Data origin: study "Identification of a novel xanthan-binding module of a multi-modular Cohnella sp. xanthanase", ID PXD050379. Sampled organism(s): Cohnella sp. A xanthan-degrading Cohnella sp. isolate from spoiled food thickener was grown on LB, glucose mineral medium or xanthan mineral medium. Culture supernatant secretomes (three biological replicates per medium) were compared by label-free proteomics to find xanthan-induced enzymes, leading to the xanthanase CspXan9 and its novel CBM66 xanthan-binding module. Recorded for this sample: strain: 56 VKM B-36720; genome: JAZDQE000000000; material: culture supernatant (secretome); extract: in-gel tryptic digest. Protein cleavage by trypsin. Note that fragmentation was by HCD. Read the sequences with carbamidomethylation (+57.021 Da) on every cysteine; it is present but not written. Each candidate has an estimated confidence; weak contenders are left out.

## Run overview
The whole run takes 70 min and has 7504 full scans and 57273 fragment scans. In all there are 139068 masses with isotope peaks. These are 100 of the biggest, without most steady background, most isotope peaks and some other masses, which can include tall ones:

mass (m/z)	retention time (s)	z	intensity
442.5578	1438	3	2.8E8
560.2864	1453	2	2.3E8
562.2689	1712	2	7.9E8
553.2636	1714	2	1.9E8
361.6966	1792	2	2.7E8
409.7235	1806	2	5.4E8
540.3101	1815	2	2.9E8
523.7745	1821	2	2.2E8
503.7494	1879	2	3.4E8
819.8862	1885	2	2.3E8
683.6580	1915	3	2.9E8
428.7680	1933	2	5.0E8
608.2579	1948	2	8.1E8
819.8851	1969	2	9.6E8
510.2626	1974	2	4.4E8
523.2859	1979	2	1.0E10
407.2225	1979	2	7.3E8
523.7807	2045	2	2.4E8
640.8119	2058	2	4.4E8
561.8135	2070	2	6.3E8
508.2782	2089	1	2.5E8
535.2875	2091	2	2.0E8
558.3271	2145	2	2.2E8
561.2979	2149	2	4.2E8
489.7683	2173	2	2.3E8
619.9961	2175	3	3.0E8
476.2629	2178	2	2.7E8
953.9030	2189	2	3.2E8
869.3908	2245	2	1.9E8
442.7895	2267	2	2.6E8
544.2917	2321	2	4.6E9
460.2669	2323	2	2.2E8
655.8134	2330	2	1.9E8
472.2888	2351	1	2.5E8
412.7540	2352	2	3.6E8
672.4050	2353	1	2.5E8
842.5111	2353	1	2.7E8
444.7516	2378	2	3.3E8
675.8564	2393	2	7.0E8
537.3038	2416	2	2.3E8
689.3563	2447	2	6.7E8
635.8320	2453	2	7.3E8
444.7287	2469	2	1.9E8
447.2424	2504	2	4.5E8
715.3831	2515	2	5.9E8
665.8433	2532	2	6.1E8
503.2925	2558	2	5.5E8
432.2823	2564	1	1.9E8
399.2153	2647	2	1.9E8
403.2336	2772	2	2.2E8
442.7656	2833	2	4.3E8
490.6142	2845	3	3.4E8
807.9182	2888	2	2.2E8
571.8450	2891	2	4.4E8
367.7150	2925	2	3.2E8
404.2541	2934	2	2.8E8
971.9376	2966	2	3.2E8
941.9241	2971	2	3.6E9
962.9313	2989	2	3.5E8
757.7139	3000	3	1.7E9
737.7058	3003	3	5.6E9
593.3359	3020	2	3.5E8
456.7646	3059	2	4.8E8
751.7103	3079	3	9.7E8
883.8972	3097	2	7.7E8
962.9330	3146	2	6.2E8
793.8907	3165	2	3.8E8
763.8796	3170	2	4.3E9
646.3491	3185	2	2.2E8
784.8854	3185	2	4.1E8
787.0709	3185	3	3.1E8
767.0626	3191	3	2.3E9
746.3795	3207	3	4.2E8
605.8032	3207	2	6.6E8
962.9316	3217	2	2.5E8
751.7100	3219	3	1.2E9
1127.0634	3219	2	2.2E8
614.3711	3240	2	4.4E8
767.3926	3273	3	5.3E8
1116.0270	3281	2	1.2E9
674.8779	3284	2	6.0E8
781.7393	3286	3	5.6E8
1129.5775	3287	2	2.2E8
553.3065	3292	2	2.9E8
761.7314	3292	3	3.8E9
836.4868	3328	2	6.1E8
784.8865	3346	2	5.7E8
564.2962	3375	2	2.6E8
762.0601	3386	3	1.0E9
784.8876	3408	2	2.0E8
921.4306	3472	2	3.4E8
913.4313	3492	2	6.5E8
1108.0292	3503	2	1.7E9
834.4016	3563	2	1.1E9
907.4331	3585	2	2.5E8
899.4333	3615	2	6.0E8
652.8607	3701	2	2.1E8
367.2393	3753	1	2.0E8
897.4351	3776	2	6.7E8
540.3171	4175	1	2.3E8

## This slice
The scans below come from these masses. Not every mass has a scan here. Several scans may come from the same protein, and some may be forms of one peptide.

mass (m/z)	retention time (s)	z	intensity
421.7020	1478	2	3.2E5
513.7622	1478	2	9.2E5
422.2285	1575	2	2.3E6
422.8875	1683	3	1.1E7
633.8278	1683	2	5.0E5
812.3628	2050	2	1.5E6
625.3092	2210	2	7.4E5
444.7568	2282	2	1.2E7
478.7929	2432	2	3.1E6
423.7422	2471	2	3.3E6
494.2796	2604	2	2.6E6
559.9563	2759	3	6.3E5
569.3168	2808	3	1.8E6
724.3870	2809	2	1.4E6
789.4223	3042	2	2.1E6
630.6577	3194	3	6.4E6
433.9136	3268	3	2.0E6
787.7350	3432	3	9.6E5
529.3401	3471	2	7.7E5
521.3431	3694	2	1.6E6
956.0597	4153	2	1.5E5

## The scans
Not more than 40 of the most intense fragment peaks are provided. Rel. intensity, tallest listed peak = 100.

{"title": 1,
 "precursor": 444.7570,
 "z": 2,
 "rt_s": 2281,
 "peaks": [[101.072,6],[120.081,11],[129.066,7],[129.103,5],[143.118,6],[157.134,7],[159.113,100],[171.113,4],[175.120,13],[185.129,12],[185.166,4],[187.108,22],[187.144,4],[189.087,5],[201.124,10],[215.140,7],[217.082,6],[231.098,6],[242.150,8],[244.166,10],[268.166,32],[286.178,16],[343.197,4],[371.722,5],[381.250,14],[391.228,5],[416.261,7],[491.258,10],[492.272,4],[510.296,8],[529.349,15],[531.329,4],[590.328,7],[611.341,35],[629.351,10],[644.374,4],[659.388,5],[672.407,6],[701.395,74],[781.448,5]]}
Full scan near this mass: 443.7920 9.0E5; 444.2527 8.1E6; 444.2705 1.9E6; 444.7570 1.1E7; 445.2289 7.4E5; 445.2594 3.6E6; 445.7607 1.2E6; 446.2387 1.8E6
Fragment ions: y1 at 175.120 | y3 at 416.261 | y4 at 529.349 | y5 at 644.374 | y6 at 701.395 | b2 at 187.108 | a2 at 159.113 | int IQ at 242.150 | immonium Q at 101.072
Match: SVGDIIQR isolated at M+1
Probability: 99%
Not ruled out: none close
Protein: ATP-dependent 6-phosphofructokinase (pfkA, A0ABT6TF56, Cohnella hashimotonis)

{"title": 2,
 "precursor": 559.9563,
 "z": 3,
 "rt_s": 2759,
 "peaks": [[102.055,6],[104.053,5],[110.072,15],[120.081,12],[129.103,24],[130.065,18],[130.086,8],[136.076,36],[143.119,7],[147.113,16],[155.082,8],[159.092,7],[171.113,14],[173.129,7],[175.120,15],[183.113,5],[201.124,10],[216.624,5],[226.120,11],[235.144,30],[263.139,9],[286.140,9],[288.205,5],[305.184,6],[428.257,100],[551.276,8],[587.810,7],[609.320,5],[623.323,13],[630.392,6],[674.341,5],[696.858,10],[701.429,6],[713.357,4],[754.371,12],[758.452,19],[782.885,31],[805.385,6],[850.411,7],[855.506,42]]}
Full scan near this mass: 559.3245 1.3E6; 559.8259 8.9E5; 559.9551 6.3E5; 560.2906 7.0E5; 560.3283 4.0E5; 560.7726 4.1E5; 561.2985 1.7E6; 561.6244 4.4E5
Fragment ions: y1 at 147.113 | y3 at 305.184 | y11++ at 587.810 | y12++ at 623.323 | y13++ at 696.858 | y14++ at 754.371 | y15++ at 782.885 | b2 at 171.113 | b3 at 286.140 | y1-H2O at 129.103 | y1-NH3 at 130.086 | y2-NH3 at 201.124 | a2 at 143.119 | immonium E at 102.055 | immonium F at 120.081
Match: LGDFAVERLEAGDSAK
Probability: 90%
Not ruled out: none close
Protein: ATP-dependent 6-phosphofructokinase (pfkA, A0ABT6TF56, Cohnella hashimotonis)

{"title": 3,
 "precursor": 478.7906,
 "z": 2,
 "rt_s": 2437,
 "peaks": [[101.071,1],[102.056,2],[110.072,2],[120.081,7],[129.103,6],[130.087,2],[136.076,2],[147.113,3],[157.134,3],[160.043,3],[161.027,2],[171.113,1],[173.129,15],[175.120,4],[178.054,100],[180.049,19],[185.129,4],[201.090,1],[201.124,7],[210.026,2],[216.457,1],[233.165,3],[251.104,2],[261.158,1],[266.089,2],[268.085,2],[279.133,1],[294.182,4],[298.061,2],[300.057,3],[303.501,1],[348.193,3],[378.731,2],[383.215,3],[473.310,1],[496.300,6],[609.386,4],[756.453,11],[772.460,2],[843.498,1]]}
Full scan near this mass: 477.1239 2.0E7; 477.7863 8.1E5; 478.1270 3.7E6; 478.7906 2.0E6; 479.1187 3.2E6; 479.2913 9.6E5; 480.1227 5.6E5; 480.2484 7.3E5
Fragment ions: y1 at 175.120 | y3 at 383.215 | y4 at 496.300 | y5 at 609.386 | y6 at 756.453 | y6++ at 378.731 | b2 at 201.124 | b3 at 348.193 | a2 at 173.129 | int VFII at 473.310 | immonium H at 110.072 | immonium F at 120.081
Match: TVFIIAHR
Probability: 99%
Not ruled out: none close
Protein: ABC transporter ATP-binding protein (KB449_11320, A0ABT6TFD6, Cohnella hashimotonis)

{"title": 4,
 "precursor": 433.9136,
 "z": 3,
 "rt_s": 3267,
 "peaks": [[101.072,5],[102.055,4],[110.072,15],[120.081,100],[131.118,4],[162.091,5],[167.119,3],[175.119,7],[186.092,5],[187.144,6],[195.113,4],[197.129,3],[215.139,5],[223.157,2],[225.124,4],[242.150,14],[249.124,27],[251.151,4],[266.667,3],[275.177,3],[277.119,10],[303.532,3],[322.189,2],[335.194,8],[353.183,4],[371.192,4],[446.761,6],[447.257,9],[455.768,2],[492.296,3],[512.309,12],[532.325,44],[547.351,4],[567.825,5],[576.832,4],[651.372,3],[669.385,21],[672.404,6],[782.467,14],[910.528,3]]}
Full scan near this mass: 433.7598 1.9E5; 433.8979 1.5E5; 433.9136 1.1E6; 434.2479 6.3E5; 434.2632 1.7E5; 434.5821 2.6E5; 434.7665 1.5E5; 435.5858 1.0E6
Fragment ions: y1 at 175.119 | y2 at 322.189 | y4 at 532.325 | y4++ at 266.667 | y5 at 669.385 | y5++ at 335.194 | y6 at 782.467 | y7 at 910.528 | y7++ at 455.768 | y8++ at 512.309 | y9++ at 576.832 | b2 at 277.119 | y7-NH3++ at 447.257 | y9-H2O++ at 567.825 | a2 at 249.124 | int IH-CO at 223.157 | int LQ at 242.150 | int IH at 251.151 | int ELQ-H2O at 353.183 | int ELQ at 371.192 | int LQIH at 492.296 | immonium Q at 101.072 | immonium E at 102.055 | immonium H at 110.072 | immonium F at 120.081
Match: FELQIHPIFR
Probability: 99%
Not ruled out: none close
Protein: ABC transporter ATP-binding protein (KB449_11320, A0ABT6TFD6, Cohnella hashimotonis)

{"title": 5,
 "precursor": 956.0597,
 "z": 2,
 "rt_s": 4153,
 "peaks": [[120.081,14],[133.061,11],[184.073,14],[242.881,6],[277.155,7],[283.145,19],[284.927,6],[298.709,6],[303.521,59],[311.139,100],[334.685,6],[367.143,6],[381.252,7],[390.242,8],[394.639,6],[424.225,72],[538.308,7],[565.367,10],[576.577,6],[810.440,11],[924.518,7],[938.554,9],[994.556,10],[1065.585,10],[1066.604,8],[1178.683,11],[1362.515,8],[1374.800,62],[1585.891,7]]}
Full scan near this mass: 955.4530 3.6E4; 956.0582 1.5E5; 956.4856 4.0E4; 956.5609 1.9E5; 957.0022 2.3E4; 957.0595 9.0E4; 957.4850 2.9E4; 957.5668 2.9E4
Fragment ions: y7 at 810.440 | y9 at 994.556 | y10 at 1065.585 | y11 at 1178.683 | y13 at 1374.800 | b2 at 311.139 | b3 at 424.225 | a2 at 283.145 | int YI at 277.155 | int PVIA at 381.252 | int YIL at 390.242 | int PVIAAL at 565.367 | immonium F at 120.081
Match: FYILPVIAALTTFVQSK
Probability: 90%
Not ruled out: none close
Protein: YidC/Oxa1 family membrane protein insertase (KB449_31300, A0ABT6TRJ2, Cohnella hashimotonis)

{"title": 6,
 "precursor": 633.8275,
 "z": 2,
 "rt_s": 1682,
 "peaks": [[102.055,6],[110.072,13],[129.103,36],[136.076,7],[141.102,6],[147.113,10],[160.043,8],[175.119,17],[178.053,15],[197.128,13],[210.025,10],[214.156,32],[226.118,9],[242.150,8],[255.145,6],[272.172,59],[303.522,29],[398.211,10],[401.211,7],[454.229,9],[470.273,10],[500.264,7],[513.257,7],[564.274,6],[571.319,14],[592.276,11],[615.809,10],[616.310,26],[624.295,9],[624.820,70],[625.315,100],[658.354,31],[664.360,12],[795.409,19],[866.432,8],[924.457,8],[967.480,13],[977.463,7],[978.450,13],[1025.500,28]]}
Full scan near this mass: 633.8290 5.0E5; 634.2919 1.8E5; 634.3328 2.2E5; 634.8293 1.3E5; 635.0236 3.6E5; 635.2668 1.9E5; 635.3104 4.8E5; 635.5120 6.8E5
Fragment ions: y1 at 175.119 | y2 at 272.172 | y3 at 401.211 | y5 at 571.319 | y6 at 658.354 | y7 at 795.409 | y7++ at 398.211 | y8 at 924.457 | y9 at 1025.500 | y9++ at 513.257 | b2 at 242.150 | b8 at 866.432 | y2-NH3 at 255.145 | b4-H2O at 454.229 | b5-NH3 at 592.276 | b9-H2O at 977.463 | b9-NH3 at 978.450 | a2 at 214.156 | precursor-H2O++ at 624.820 | precursor-NH3++ at 625.315 | immonium E at 102.055 | immonium H at 110.072
Match: QITEHSGIEPR
Probability: 99%
Not ruled out: none close
Protein: ATP-dependent 6-phosphofructokinase (pfkA, A0ABT6TF56, Cohnella hashimotonis)

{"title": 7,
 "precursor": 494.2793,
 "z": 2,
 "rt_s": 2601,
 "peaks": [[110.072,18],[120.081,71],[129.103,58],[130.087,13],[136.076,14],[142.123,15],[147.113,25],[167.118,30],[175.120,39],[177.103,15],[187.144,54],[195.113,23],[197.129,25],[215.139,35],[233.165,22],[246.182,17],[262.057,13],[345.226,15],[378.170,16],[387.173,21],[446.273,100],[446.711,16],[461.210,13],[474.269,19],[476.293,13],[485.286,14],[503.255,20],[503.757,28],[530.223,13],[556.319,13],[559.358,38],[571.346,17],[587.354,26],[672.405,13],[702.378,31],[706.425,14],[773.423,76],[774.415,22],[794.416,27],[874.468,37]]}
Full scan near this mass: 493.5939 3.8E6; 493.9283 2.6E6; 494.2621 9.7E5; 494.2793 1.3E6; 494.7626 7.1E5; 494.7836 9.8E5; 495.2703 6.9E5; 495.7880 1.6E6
Fragment ions: y1 at 175.120 | y3 at 345.226 | y4 at 474.269 | y5 at 587.354 | y6 at 702.378 | y7 at 773.423 | y8 at 874.468 | b2 at 215.139 | b2-H2O at 197.129 | a2 at 187.144
Match: LTADIEGIR
Probability: 99%
Not ruled out: none close
Protein: ABC transporter ATP-binding protein (KB449_11320, A0ABT6TFD6, Cohnella hashimotonis)

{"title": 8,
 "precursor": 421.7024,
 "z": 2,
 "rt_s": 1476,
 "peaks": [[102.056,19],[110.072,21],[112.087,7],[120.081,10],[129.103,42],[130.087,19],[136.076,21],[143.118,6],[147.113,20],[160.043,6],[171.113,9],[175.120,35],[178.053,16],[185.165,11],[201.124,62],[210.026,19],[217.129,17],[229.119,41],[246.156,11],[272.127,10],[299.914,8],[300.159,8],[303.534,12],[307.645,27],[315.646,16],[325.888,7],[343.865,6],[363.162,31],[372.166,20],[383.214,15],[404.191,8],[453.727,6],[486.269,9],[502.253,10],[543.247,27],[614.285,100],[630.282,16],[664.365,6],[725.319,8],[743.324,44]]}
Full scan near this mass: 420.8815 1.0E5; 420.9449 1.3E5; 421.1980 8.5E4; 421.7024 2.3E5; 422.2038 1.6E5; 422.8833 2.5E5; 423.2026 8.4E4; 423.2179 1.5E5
Fragment ions: y1 at 175.120 | y2 at 246.156 | y3 at 383.214 | y4 at 543.247 | y4++ at 272.127 | y5 at 614.285 | y5++ at 307.645 | y6 at 743.324 | y6++ at 372.166 | b2 at 229.119 | b3 at 300.159 | y6-H2O at 725.319 | y6-H2O++ at 363.162 | a2 at 201.124 | immonium E at 102.056 | immonium H at 110.072 | immonium R-NH3 at 112.087
Match: VEACHAR
Probability: 99%
Not ruled out: none close
Protein: Alpha-glycosidase (KB449_24965, A0ABT6TMZ3, Cohnella hashimotonis)

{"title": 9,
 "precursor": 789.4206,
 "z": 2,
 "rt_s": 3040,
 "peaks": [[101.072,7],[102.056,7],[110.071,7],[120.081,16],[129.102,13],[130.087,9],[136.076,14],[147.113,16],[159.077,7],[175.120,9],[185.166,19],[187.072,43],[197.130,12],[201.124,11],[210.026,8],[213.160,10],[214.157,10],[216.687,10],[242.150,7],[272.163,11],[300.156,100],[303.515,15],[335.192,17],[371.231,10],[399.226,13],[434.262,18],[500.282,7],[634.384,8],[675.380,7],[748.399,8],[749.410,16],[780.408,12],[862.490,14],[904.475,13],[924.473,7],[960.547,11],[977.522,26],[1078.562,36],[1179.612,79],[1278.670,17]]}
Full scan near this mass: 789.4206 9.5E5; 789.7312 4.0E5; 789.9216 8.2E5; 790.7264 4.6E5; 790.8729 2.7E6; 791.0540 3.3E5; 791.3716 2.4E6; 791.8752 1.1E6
Fragment ions: y1 at 147.113 | y3 at 335.192 | y4 at 434.262 | y6 at 634.384 | y7 at 749.410 | y8 at 862.490 | y9 at 977.522 | y10 at 1078.562 | y11 at 1179.612 | y12 at 1278.670 | b2 at 187.072 | b3 at 300.156 | b4 at 399.226 | y1-H2O at 129.102 | y1-NH3 at 130.087 | a2 at 159.077 | a3 at 272.163 | a4 at 371.231 | precursor-H2O++ at 780.408 | int LV-CO at 185.166 | int VT at 201.124 | int LV at 213.160
Match: GQ(deam)LVTTDIDTVVSTK
Probability: 98%
Not ruled out: none close
Protein: ATP-dependent 6-phosphofructokinase (pfkA, A0ABT6TF56, Cohnella hashimotonis)

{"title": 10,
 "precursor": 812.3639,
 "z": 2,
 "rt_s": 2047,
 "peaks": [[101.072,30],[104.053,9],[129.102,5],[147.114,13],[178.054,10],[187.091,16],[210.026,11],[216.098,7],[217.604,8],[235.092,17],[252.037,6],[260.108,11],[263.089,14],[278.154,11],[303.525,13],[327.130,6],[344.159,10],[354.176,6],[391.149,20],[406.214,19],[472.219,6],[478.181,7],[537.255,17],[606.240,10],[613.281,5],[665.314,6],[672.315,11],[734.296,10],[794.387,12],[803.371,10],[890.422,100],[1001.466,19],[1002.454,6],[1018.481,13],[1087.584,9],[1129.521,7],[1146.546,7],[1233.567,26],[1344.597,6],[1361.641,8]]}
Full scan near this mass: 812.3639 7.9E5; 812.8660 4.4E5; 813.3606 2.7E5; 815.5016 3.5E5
Fragment ions: y1 at 147.114 | y2 at 278.154 | y4 at 406.214 | y5 at 537.255 | y6 at 665.314 | y8 at 890.422 | y9 at 1018.481 | y10 at 1146.546 | y11 at 1233.567 | y12 at 1361.641 | b2 at 263.089 | b3 at 391.149 | b4 at 478.181 | b5 at 606.240 | b6 at 734.296 | y1-H2O at 129.102 | y9-NH3 at 1001.466 | y10-NH3 at 1129.521 | y12-H2O++ at 672.315 | a2 at 235.092 | int QS at 216.098 | int MQ at 260.108 | int QSQ at 344.159 | int QQP at 354.176 | int QSQQ at 472.219 | int PQQMGA at 613.281 | immonium Q at 101.072 | immonium M at 104.053
Match: MMQSQQPQQMGAMK
Probability: 99%
Not ruled out: none close
Protein: YidC/Oxa1 family membrane protein insertase (KB449_31300, A0ABT6TRJ2, Cohnella hashimotonis)

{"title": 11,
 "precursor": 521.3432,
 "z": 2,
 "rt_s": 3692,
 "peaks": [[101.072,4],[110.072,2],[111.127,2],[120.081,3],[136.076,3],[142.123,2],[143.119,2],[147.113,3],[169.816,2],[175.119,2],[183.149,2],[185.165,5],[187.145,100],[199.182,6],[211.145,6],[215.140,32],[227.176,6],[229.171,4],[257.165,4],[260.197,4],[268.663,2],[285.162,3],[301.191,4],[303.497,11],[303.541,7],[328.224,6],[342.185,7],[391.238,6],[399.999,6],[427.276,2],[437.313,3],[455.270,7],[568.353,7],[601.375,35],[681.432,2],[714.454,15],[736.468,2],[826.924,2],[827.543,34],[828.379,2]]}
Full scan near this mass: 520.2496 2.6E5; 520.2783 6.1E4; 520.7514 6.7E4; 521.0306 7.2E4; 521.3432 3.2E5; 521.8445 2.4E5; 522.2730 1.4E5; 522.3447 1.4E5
Fragment ions: y1 at 147.113 | y2 at 260.197 | y3 at 391.238 | y5 at 601.375 | y5++ at 301.191 | y6 at 714.454 | y7 at 827.543 | b2 at 215.140 | b3 at 328.224 | a2 at 187.145 | int LP-CO at 183.149 | int II-CO at 199.182 | int LP at 211.145 | int II at 227.176 | int PLM at 342.185 | int IILP at 437.313 | int LPLM at 455.270
Match: TIILPLMIK
Probability: 99%
Not ruled out: none close
Protein: YidC/Oxa1 family membrane protein insertase (KB449_31300, A0ABT6TRJ2, Cohnella hashimotonis)

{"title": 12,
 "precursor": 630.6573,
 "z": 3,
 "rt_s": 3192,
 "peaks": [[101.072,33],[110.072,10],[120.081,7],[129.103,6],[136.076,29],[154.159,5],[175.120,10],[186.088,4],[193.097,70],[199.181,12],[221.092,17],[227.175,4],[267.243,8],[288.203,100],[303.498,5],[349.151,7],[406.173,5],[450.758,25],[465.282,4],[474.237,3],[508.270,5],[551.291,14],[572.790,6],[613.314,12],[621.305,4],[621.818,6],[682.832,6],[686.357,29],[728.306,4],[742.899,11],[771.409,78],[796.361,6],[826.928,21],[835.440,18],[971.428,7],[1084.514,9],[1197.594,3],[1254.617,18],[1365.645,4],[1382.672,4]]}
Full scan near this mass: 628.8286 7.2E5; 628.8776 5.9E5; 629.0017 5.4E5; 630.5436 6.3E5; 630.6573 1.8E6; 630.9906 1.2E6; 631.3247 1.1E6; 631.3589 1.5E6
Fragment ions: y1 at 175.120 | y2 at 288.203 | y7++ at 450.758 | y8++ at 508.270 | y9++ at 572.790 | y11++ at 686.357 | y12++ at 742.899 | y13++ at 771.409 | y14++ at 835.440 | b2 at 221.092 | b3 at 349.151 | b4 at 406.173 | y5-H2O at 613.314 | y10-NH3++ at 621.305 | y14-NH3++ at 826.928 | a2 at 193.097 | int QG at 186.088 | int LL-CO at 199.181 | int LL at 227.175 | immonium Q at 101.072 | immonium Y at 136.076
Match: GYQGLLNQ(deam)DLRPMDLR
Probability: 90%
Not ruled out: GYQGLLN(deam)QDLRPMDLR (prob. 10%)
The doubt is over which residue is modified.
Protein: a variant or close relative of ATP-dependent 6-phosphofructokinase (pfkA, A0ABT6TF56, Cohnella hashimotonis)

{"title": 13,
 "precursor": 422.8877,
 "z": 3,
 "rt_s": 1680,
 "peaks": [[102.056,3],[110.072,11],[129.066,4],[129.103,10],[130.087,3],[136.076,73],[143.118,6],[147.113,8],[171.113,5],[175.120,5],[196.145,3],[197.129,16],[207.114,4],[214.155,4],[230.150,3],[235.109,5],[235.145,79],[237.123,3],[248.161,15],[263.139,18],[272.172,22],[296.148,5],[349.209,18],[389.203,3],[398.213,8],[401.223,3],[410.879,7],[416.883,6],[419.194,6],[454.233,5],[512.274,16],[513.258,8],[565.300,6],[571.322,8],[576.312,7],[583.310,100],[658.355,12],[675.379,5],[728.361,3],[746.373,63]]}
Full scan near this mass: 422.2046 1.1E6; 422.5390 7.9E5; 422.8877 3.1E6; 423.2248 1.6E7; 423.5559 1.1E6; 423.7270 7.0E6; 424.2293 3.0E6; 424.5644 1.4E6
The same neutral mass as scan 6, in a different charge state and at about the same time. Recurring here: scan 6's y1, y2, y5, y6, y7++ and y9++.
Fragment ions: y1 at 175.120 | y2 at 272.172 | y5 at 571.322 | y6 at 658.355 | y7++ at 398.213 | y9++ at 513.258 | y7-H2O++ at 389.203 | b4-H2O at 454.233 | b5-H2O++ at 296.148 | a2 at 214.155 | precursor-H2O+++ at 416.883 | immonium E at 102.056 | immonium H at 110.072
Match: QITEHSGIEPR
Probability: 99%
Not ruled out: none close
Protein: ATP-dependent 6-phosphofructokinase (pfkA, A0ABT6TF56, Cohnella hashimotonis)

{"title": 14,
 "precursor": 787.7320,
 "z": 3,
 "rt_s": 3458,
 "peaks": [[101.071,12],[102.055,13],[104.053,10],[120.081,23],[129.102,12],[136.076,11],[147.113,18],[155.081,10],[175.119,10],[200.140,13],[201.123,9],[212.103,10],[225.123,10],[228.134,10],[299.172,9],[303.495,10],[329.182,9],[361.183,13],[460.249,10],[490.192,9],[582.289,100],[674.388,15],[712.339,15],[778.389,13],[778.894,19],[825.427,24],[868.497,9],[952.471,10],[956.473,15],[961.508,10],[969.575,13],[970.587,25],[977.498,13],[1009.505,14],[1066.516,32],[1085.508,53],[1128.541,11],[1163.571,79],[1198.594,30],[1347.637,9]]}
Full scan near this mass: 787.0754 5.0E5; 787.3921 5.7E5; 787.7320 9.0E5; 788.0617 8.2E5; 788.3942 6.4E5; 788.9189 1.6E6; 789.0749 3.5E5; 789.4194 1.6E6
Fragment ions: y1 at 175.119 | y3 at 361.183 | y4 at 460.249 | y6 at 674.388 | y8 at 952.471 | y9 at 1009.505 | y10 at 1066.516 | y11 at 1163.571 | y11++ at 582.289 | b7 at 712.339 | b8 at 825.427 | b9 at 956.473 | b10 at 1085.508 | b11 at 1198.594 | y6-NH3++ at 329.182 | int PG at 155.081 | int PGG at 212.103 | int PGGYD at 490.192 | immonium E at 102.055 | immonium M at 104.053 | immonium F at 120.081 | immonium Y at 136.076
Match: LADAHGFIMELPGGYDTIVGER
Probability: 90%
Not ruled out: none close
Protein: ABC transporter ATP-binding protein (KB449_11320, A0ABT6TFD6, Cohnella hashimotonis)

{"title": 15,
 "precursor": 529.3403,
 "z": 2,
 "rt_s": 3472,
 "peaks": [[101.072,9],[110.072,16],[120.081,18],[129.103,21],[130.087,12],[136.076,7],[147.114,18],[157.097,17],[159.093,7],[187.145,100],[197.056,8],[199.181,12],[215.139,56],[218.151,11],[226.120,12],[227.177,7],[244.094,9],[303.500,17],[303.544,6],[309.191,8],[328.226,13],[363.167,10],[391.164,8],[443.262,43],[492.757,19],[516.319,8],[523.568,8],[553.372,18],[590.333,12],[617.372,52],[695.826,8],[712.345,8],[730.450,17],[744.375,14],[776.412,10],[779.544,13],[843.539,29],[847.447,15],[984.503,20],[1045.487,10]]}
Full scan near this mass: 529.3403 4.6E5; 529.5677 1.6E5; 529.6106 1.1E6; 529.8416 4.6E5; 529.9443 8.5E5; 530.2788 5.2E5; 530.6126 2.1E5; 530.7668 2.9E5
Compared with scan 11, the neutral mass is about 15.99 Da heavier. Shared peaks include that scan's b2, b3 and y1. Shifted by that mass, divided by the ion's charge: scan 11's y5 to 617.372, y5++ to 309.191, y6 to 730.450, y7 to 843.539.
Fragment ions: y1 at 147.114 | y5 at 617.372 | y5++ at 309.191 | y6 at 730.450 | y7 at 843.539 | b2 at 215.139 | b3 at 328.226 | y1-H2O at 129.103 | y1-NH3 at 130.087 | y5-CH4SO at 553.372 | y7-CH4SO at 779.544 | a2 at 187.145 | int II-CO at 199.181 | int II at 227.177
Match: TIILPLM(ox)IK
Probability: 98%
Not ruled out: none close
Protein: YidC/Oxa1 family membrane protein insertase (KB449_31300, A0ABT6TRJ2, Cohnella hashimotonis)

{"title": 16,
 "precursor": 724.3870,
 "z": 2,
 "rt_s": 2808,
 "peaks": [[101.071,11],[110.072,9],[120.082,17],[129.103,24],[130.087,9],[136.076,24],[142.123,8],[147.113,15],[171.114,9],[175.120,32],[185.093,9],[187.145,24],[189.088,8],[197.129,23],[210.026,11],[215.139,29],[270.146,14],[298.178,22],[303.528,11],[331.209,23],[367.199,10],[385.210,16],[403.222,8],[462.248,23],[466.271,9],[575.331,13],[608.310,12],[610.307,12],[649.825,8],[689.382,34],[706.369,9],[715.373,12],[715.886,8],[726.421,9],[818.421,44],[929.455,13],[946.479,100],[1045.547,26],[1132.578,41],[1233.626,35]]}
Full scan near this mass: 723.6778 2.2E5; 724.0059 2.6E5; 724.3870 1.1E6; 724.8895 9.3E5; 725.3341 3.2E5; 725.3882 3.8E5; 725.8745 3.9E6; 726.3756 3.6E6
Fragment ions: y1 at 175.120 | y3 at 331.209 | y4 at 462.248 | y5 at 575.331 | y6 at 689.382 | y7 at 818.421 | y8 at 946.479 | y9 at 1045.547 | y10 at 1132.578 | y11 at 1233.626 | b2 at 215.139 | b4 at 403.222 | y8-NH3 at 929.455 | y11-H2O++ at 608.310 | b2-H2O at 197.129 | b3-H2O at 298.178 | b4-H2O at 385.210 | a2 at 187.145 | precursor-H2O++ at 715.373 | int TS at 189.088 | immonium Q at 101.071
Match: LTTSVQENIMGVR
Probability: 99%
Not ruled out: none close
Protein: ABC transporter ATP-binding protein (KB449_11320, A0ABT6TFD6, Cohnella hashimotonis)

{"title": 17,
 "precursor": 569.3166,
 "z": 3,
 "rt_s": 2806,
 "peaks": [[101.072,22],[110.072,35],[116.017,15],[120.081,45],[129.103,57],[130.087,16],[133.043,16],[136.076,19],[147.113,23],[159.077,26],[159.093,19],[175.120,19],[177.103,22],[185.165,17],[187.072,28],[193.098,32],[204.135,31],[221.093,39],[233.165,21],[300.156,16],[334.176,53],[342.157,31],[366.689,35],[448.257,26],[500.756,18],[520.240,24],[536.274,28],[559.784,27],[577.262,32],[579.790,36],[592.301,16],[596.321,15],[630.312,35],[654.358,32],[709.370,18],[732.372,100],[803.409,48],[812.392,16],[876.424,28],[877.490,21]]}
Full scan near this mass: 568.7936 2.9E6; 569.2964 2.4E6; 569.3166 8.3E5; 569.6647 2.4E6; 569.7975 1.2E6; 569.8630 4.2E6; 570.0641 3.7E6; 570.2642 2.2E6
Against scan 9, the neutral mass is about 128.10 Da heavier. Recurring here: scan 9's b2, b3 and y1.
Fragment ions: y1 at 147.113 | y12++ at 654.358 | b2 at 187.072 | b3 at 300.156 | y1-H2O at 129.103 | y1-NH3 at 130.087 | a2 at 159.077
Match: GQ(deam)LVTTDIDTVVSTKK
Probability: 55%
Not ruled out: none close
Protein: ATP-dependent 6-phosphofructokinase (pfkA, A0ABT6TF56, Cohnella hashimotonis), if the peptide is right

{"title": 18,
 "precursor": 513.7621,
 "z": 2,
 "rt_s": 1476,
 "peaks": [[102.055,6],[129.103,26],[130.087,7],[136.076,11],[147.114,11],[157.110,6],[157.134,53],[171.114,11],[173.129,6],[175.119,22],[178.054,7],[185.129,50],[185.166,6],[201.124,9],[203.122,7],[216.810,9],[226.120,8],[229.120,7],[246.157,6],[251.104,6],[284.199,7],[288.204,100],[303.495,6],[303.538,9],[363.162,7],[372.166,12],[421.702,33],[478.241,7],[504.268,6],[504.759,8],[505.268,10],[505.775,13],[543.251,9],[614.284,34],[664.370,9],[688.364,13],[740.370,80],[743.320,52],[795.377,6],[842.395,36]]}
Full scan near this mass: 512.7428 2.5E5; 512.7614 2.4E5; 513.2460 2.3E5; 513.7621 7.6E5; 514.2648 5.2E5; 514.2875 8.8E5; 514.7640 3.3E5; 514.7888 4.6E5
Compared with scan 8, this peptide measures about 184.12 Da heavier. The two peak together, so the shorter may have broken off the longer in the ion source. Shared peaks include scan 8's y1, y2, y4, y5, y6 and y6++.
Fragment ions: y1 at 175.119 | y2 at 246.157 | y4 at 543.251 | y5 at 614.284 | y6 at 743.320 | y6++ at 372.166 | y7 at 842.395 | y7++ at 421.702 | y8++ at 478.241 | b2 at 185.129 | b3 at 284.199 | y1-H2O at 157.110 | y6-H2O++ at 363.162 | a2 at 157.134 | precursor-H2O++ at 504.759 | int VE-CO at 201.124 | int VE at 229.120 | immonium E at 102.055
Match: ALVEACHAR
Probability: 99%
Not ruled out: none close
Protein: Alpha-glycosidase (KB449_24965, A0ABT6TMZ3, Cohnella hashimotonis)

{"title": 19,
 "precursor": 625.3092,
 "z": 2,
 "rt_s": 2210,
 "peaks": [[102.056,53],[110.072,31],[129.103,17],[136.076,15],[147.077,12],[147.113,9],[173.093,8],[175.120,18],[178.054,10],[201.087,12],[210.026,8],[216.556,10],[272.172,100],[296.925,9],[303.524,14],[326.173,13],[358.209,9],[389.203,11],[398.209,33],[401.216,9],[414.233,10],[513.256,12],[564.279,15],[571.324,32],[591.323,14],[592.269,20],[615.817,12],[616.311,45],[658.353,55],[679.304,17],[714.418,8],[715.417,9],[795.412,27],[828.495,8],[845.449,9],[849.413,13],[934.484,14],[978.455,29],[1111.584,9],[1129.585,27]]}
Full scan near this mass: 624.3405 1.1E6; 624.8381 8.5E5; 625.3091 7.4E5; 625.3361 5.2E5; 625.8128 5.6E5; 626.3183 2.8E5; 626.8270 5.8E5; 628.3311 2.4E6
Compared with scan 6, the neutral mass is about 17.04 Da lighter. The peaks in common include that scan's y1, y2, y3, y5, y6, y7, y7++ and y9++. Moved by the same mass: scan 6's b8 to 849.413.
Fragment ions: y1 at 175.120 | y2 at 272.172 | y3 at 401.216 | y5 at 571.324 | y6 at 658.353 | y7 at 795.412 | y7++ at 398.209 | y9++ at 513.256 | b3 at 326.173 | b5 at 592.269 | b6 at 679.304 | b8 at 849.413 | b9 at 978.455 | y7-H2O++ at 389.203 | a5 at 564.279 | precursor-H2O++ at 616.311 | immonium E at 102.056 | immonium H at 110.072
Match: (pyro)-QITEHSGIEPR
Probability: 90%
Not ruled out: none close
Protein: ATP-dependent 6-phosphofructokinase (pfkA, A0ABT6TF56, Cohnella hashimotonis)

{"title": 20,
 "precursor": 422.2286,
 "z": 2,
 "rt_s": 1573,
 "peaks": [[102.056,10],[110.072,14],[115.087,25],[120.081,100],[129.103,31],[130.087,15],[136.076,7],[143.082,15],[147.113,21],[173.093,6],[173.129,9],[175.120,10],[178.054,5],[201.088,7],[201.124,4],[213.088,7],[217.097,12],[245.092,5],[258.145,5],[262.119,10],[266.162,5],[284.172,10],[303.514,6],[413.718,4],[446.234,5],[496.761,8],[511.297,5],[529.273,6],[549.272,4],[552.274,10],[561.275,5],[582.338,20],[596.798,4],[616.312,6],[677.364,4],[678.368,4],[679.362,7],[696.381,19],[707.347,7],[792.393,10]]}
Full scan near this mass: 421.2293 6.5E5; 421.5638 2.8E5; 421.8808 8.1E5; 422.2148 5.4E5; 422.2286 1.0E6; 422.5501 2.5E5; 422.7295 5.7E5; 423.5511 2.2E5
Fragment ions: y1 at 147.113 | y2 at 284.172 | y4 at 511.297 | y5 at 582.338 | y6 at 696.381 | b2 at 262.119 | y1-H2O at 129.103 | y1-NH3 at 130.087 | y2-H2O at 266.162 | b2-NH3 at 245.092 | precursor-NH3++ at 413.718 | immonium H at 110.072 | immonium F at 120.081
Match: FNANLHK
Probability: 99%
Not ruled out: none close
Protein: Peptide deformylase (def, A0A3D9KK50, Cohnella phaseoli)

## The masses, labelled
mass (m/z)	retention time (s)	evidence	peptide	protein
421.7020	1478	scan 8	VEACHAR	Alpha-glycosidase (A0ABT6TMZ3)
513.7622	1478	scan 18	ALVEACHAR	Alpha-glycosidase (A0ABT6TMZ3)
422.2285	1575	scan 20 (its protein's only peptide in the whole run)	FNANLHK	def (rests on one peptide)
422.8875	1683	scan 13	QITEHSGIEPR	pfkA
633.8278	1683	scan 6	QITEHSGIEPR	pfkA
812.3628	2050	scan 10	MMQSQQPQQMGAMK	YidC/Oxa1 family membrane protein insertase (A0ABT6TRJ2)
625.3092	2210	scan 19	(pyro)-QITEHSGIEPR	pfkA
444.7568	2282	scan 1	SVGDIIQR isolated at M+1	pfkA
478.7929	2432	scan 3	TVFIIAHR	ABC transporter ATP-binding protein (A0ABT6TFD6)
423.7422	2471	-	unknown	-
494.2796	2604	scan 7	LTADIEGIR	ABC transporter ATP-binding protein (A0ABT6TFD6)
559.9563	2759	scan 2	LGDFAVERLEAGDSAK	pfkA
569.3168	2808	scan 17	GQ(deam)LVTTDIDTVVSTKK (uncertain)	pfkA, if the peptide is right
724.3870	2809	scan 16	LTTSVQENIMGVR	ABC transporter ATP-binding protein (A0ABT6TFD6)
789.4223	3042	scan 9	GQ(deam)LVTTDIDTVVSTK	pfkA
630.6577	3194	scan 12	GYQGLLNQ(deam)DLRPMDLR (site uncertain)	a variant or close relative of pfkA
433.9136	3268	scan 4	FELQIHPIFR	ABC transporter ATP-binding protein (A0ABT6TFD6)
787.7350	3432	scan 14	LADAHGFIMELPGGYDTIVGER	ABC transporter ATP-binding protein (A0ABT6TFD6)
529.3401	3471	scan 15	TIILPLM(ox)IK	YidC/Oxa1 family membrane protein insertase (A0ABT6TRJ2)
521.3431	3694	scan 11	TIILPLMIK	YidC/Oxa1 family membrane protein insertase (A0ABT6TRJ2)
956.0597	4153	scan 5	FYILPVIAALTTFVQSK	YidC/Oxa1 family membrane protein insertase (A0ABT6TRJ2)

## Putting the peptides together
- Scans 1, 2, 6, 9, 12, 13 and 19: 5 peptides of ATP-dependent 6-phosphofructokinase (pfkA, A0ABT6TF56, Cohnella hashimotonis) or of its close relatives. Scan 17 may belong here too.
- Scans 3, 4, 7, 14 and 16: 5 peptides of ABC transporter ATP-binding protein (KB449_11320, A0ABT6TFD6, Cohnella hashimotonis). These scans cover residues 119-127, 176-185, 194-206, 451-472 and 526-533 of its 594 residues.
- Scans 5, 10, 11 and 15: 3 peptides of YidC/Oxa1 family membrane protein insertase (KB449_31300, A0ABT6TRJ2, Cohnella hashimotonis). These scans cover residues 62-70 and 157-187 of its 267 residues.
- Scans 8 and 18: 2 peptides of Alpha-glycosidase (KB449_24965, A0ABT6TMZ3, Cohnella hashimotonis). These scans cover residues 221-229 of its 599 residues.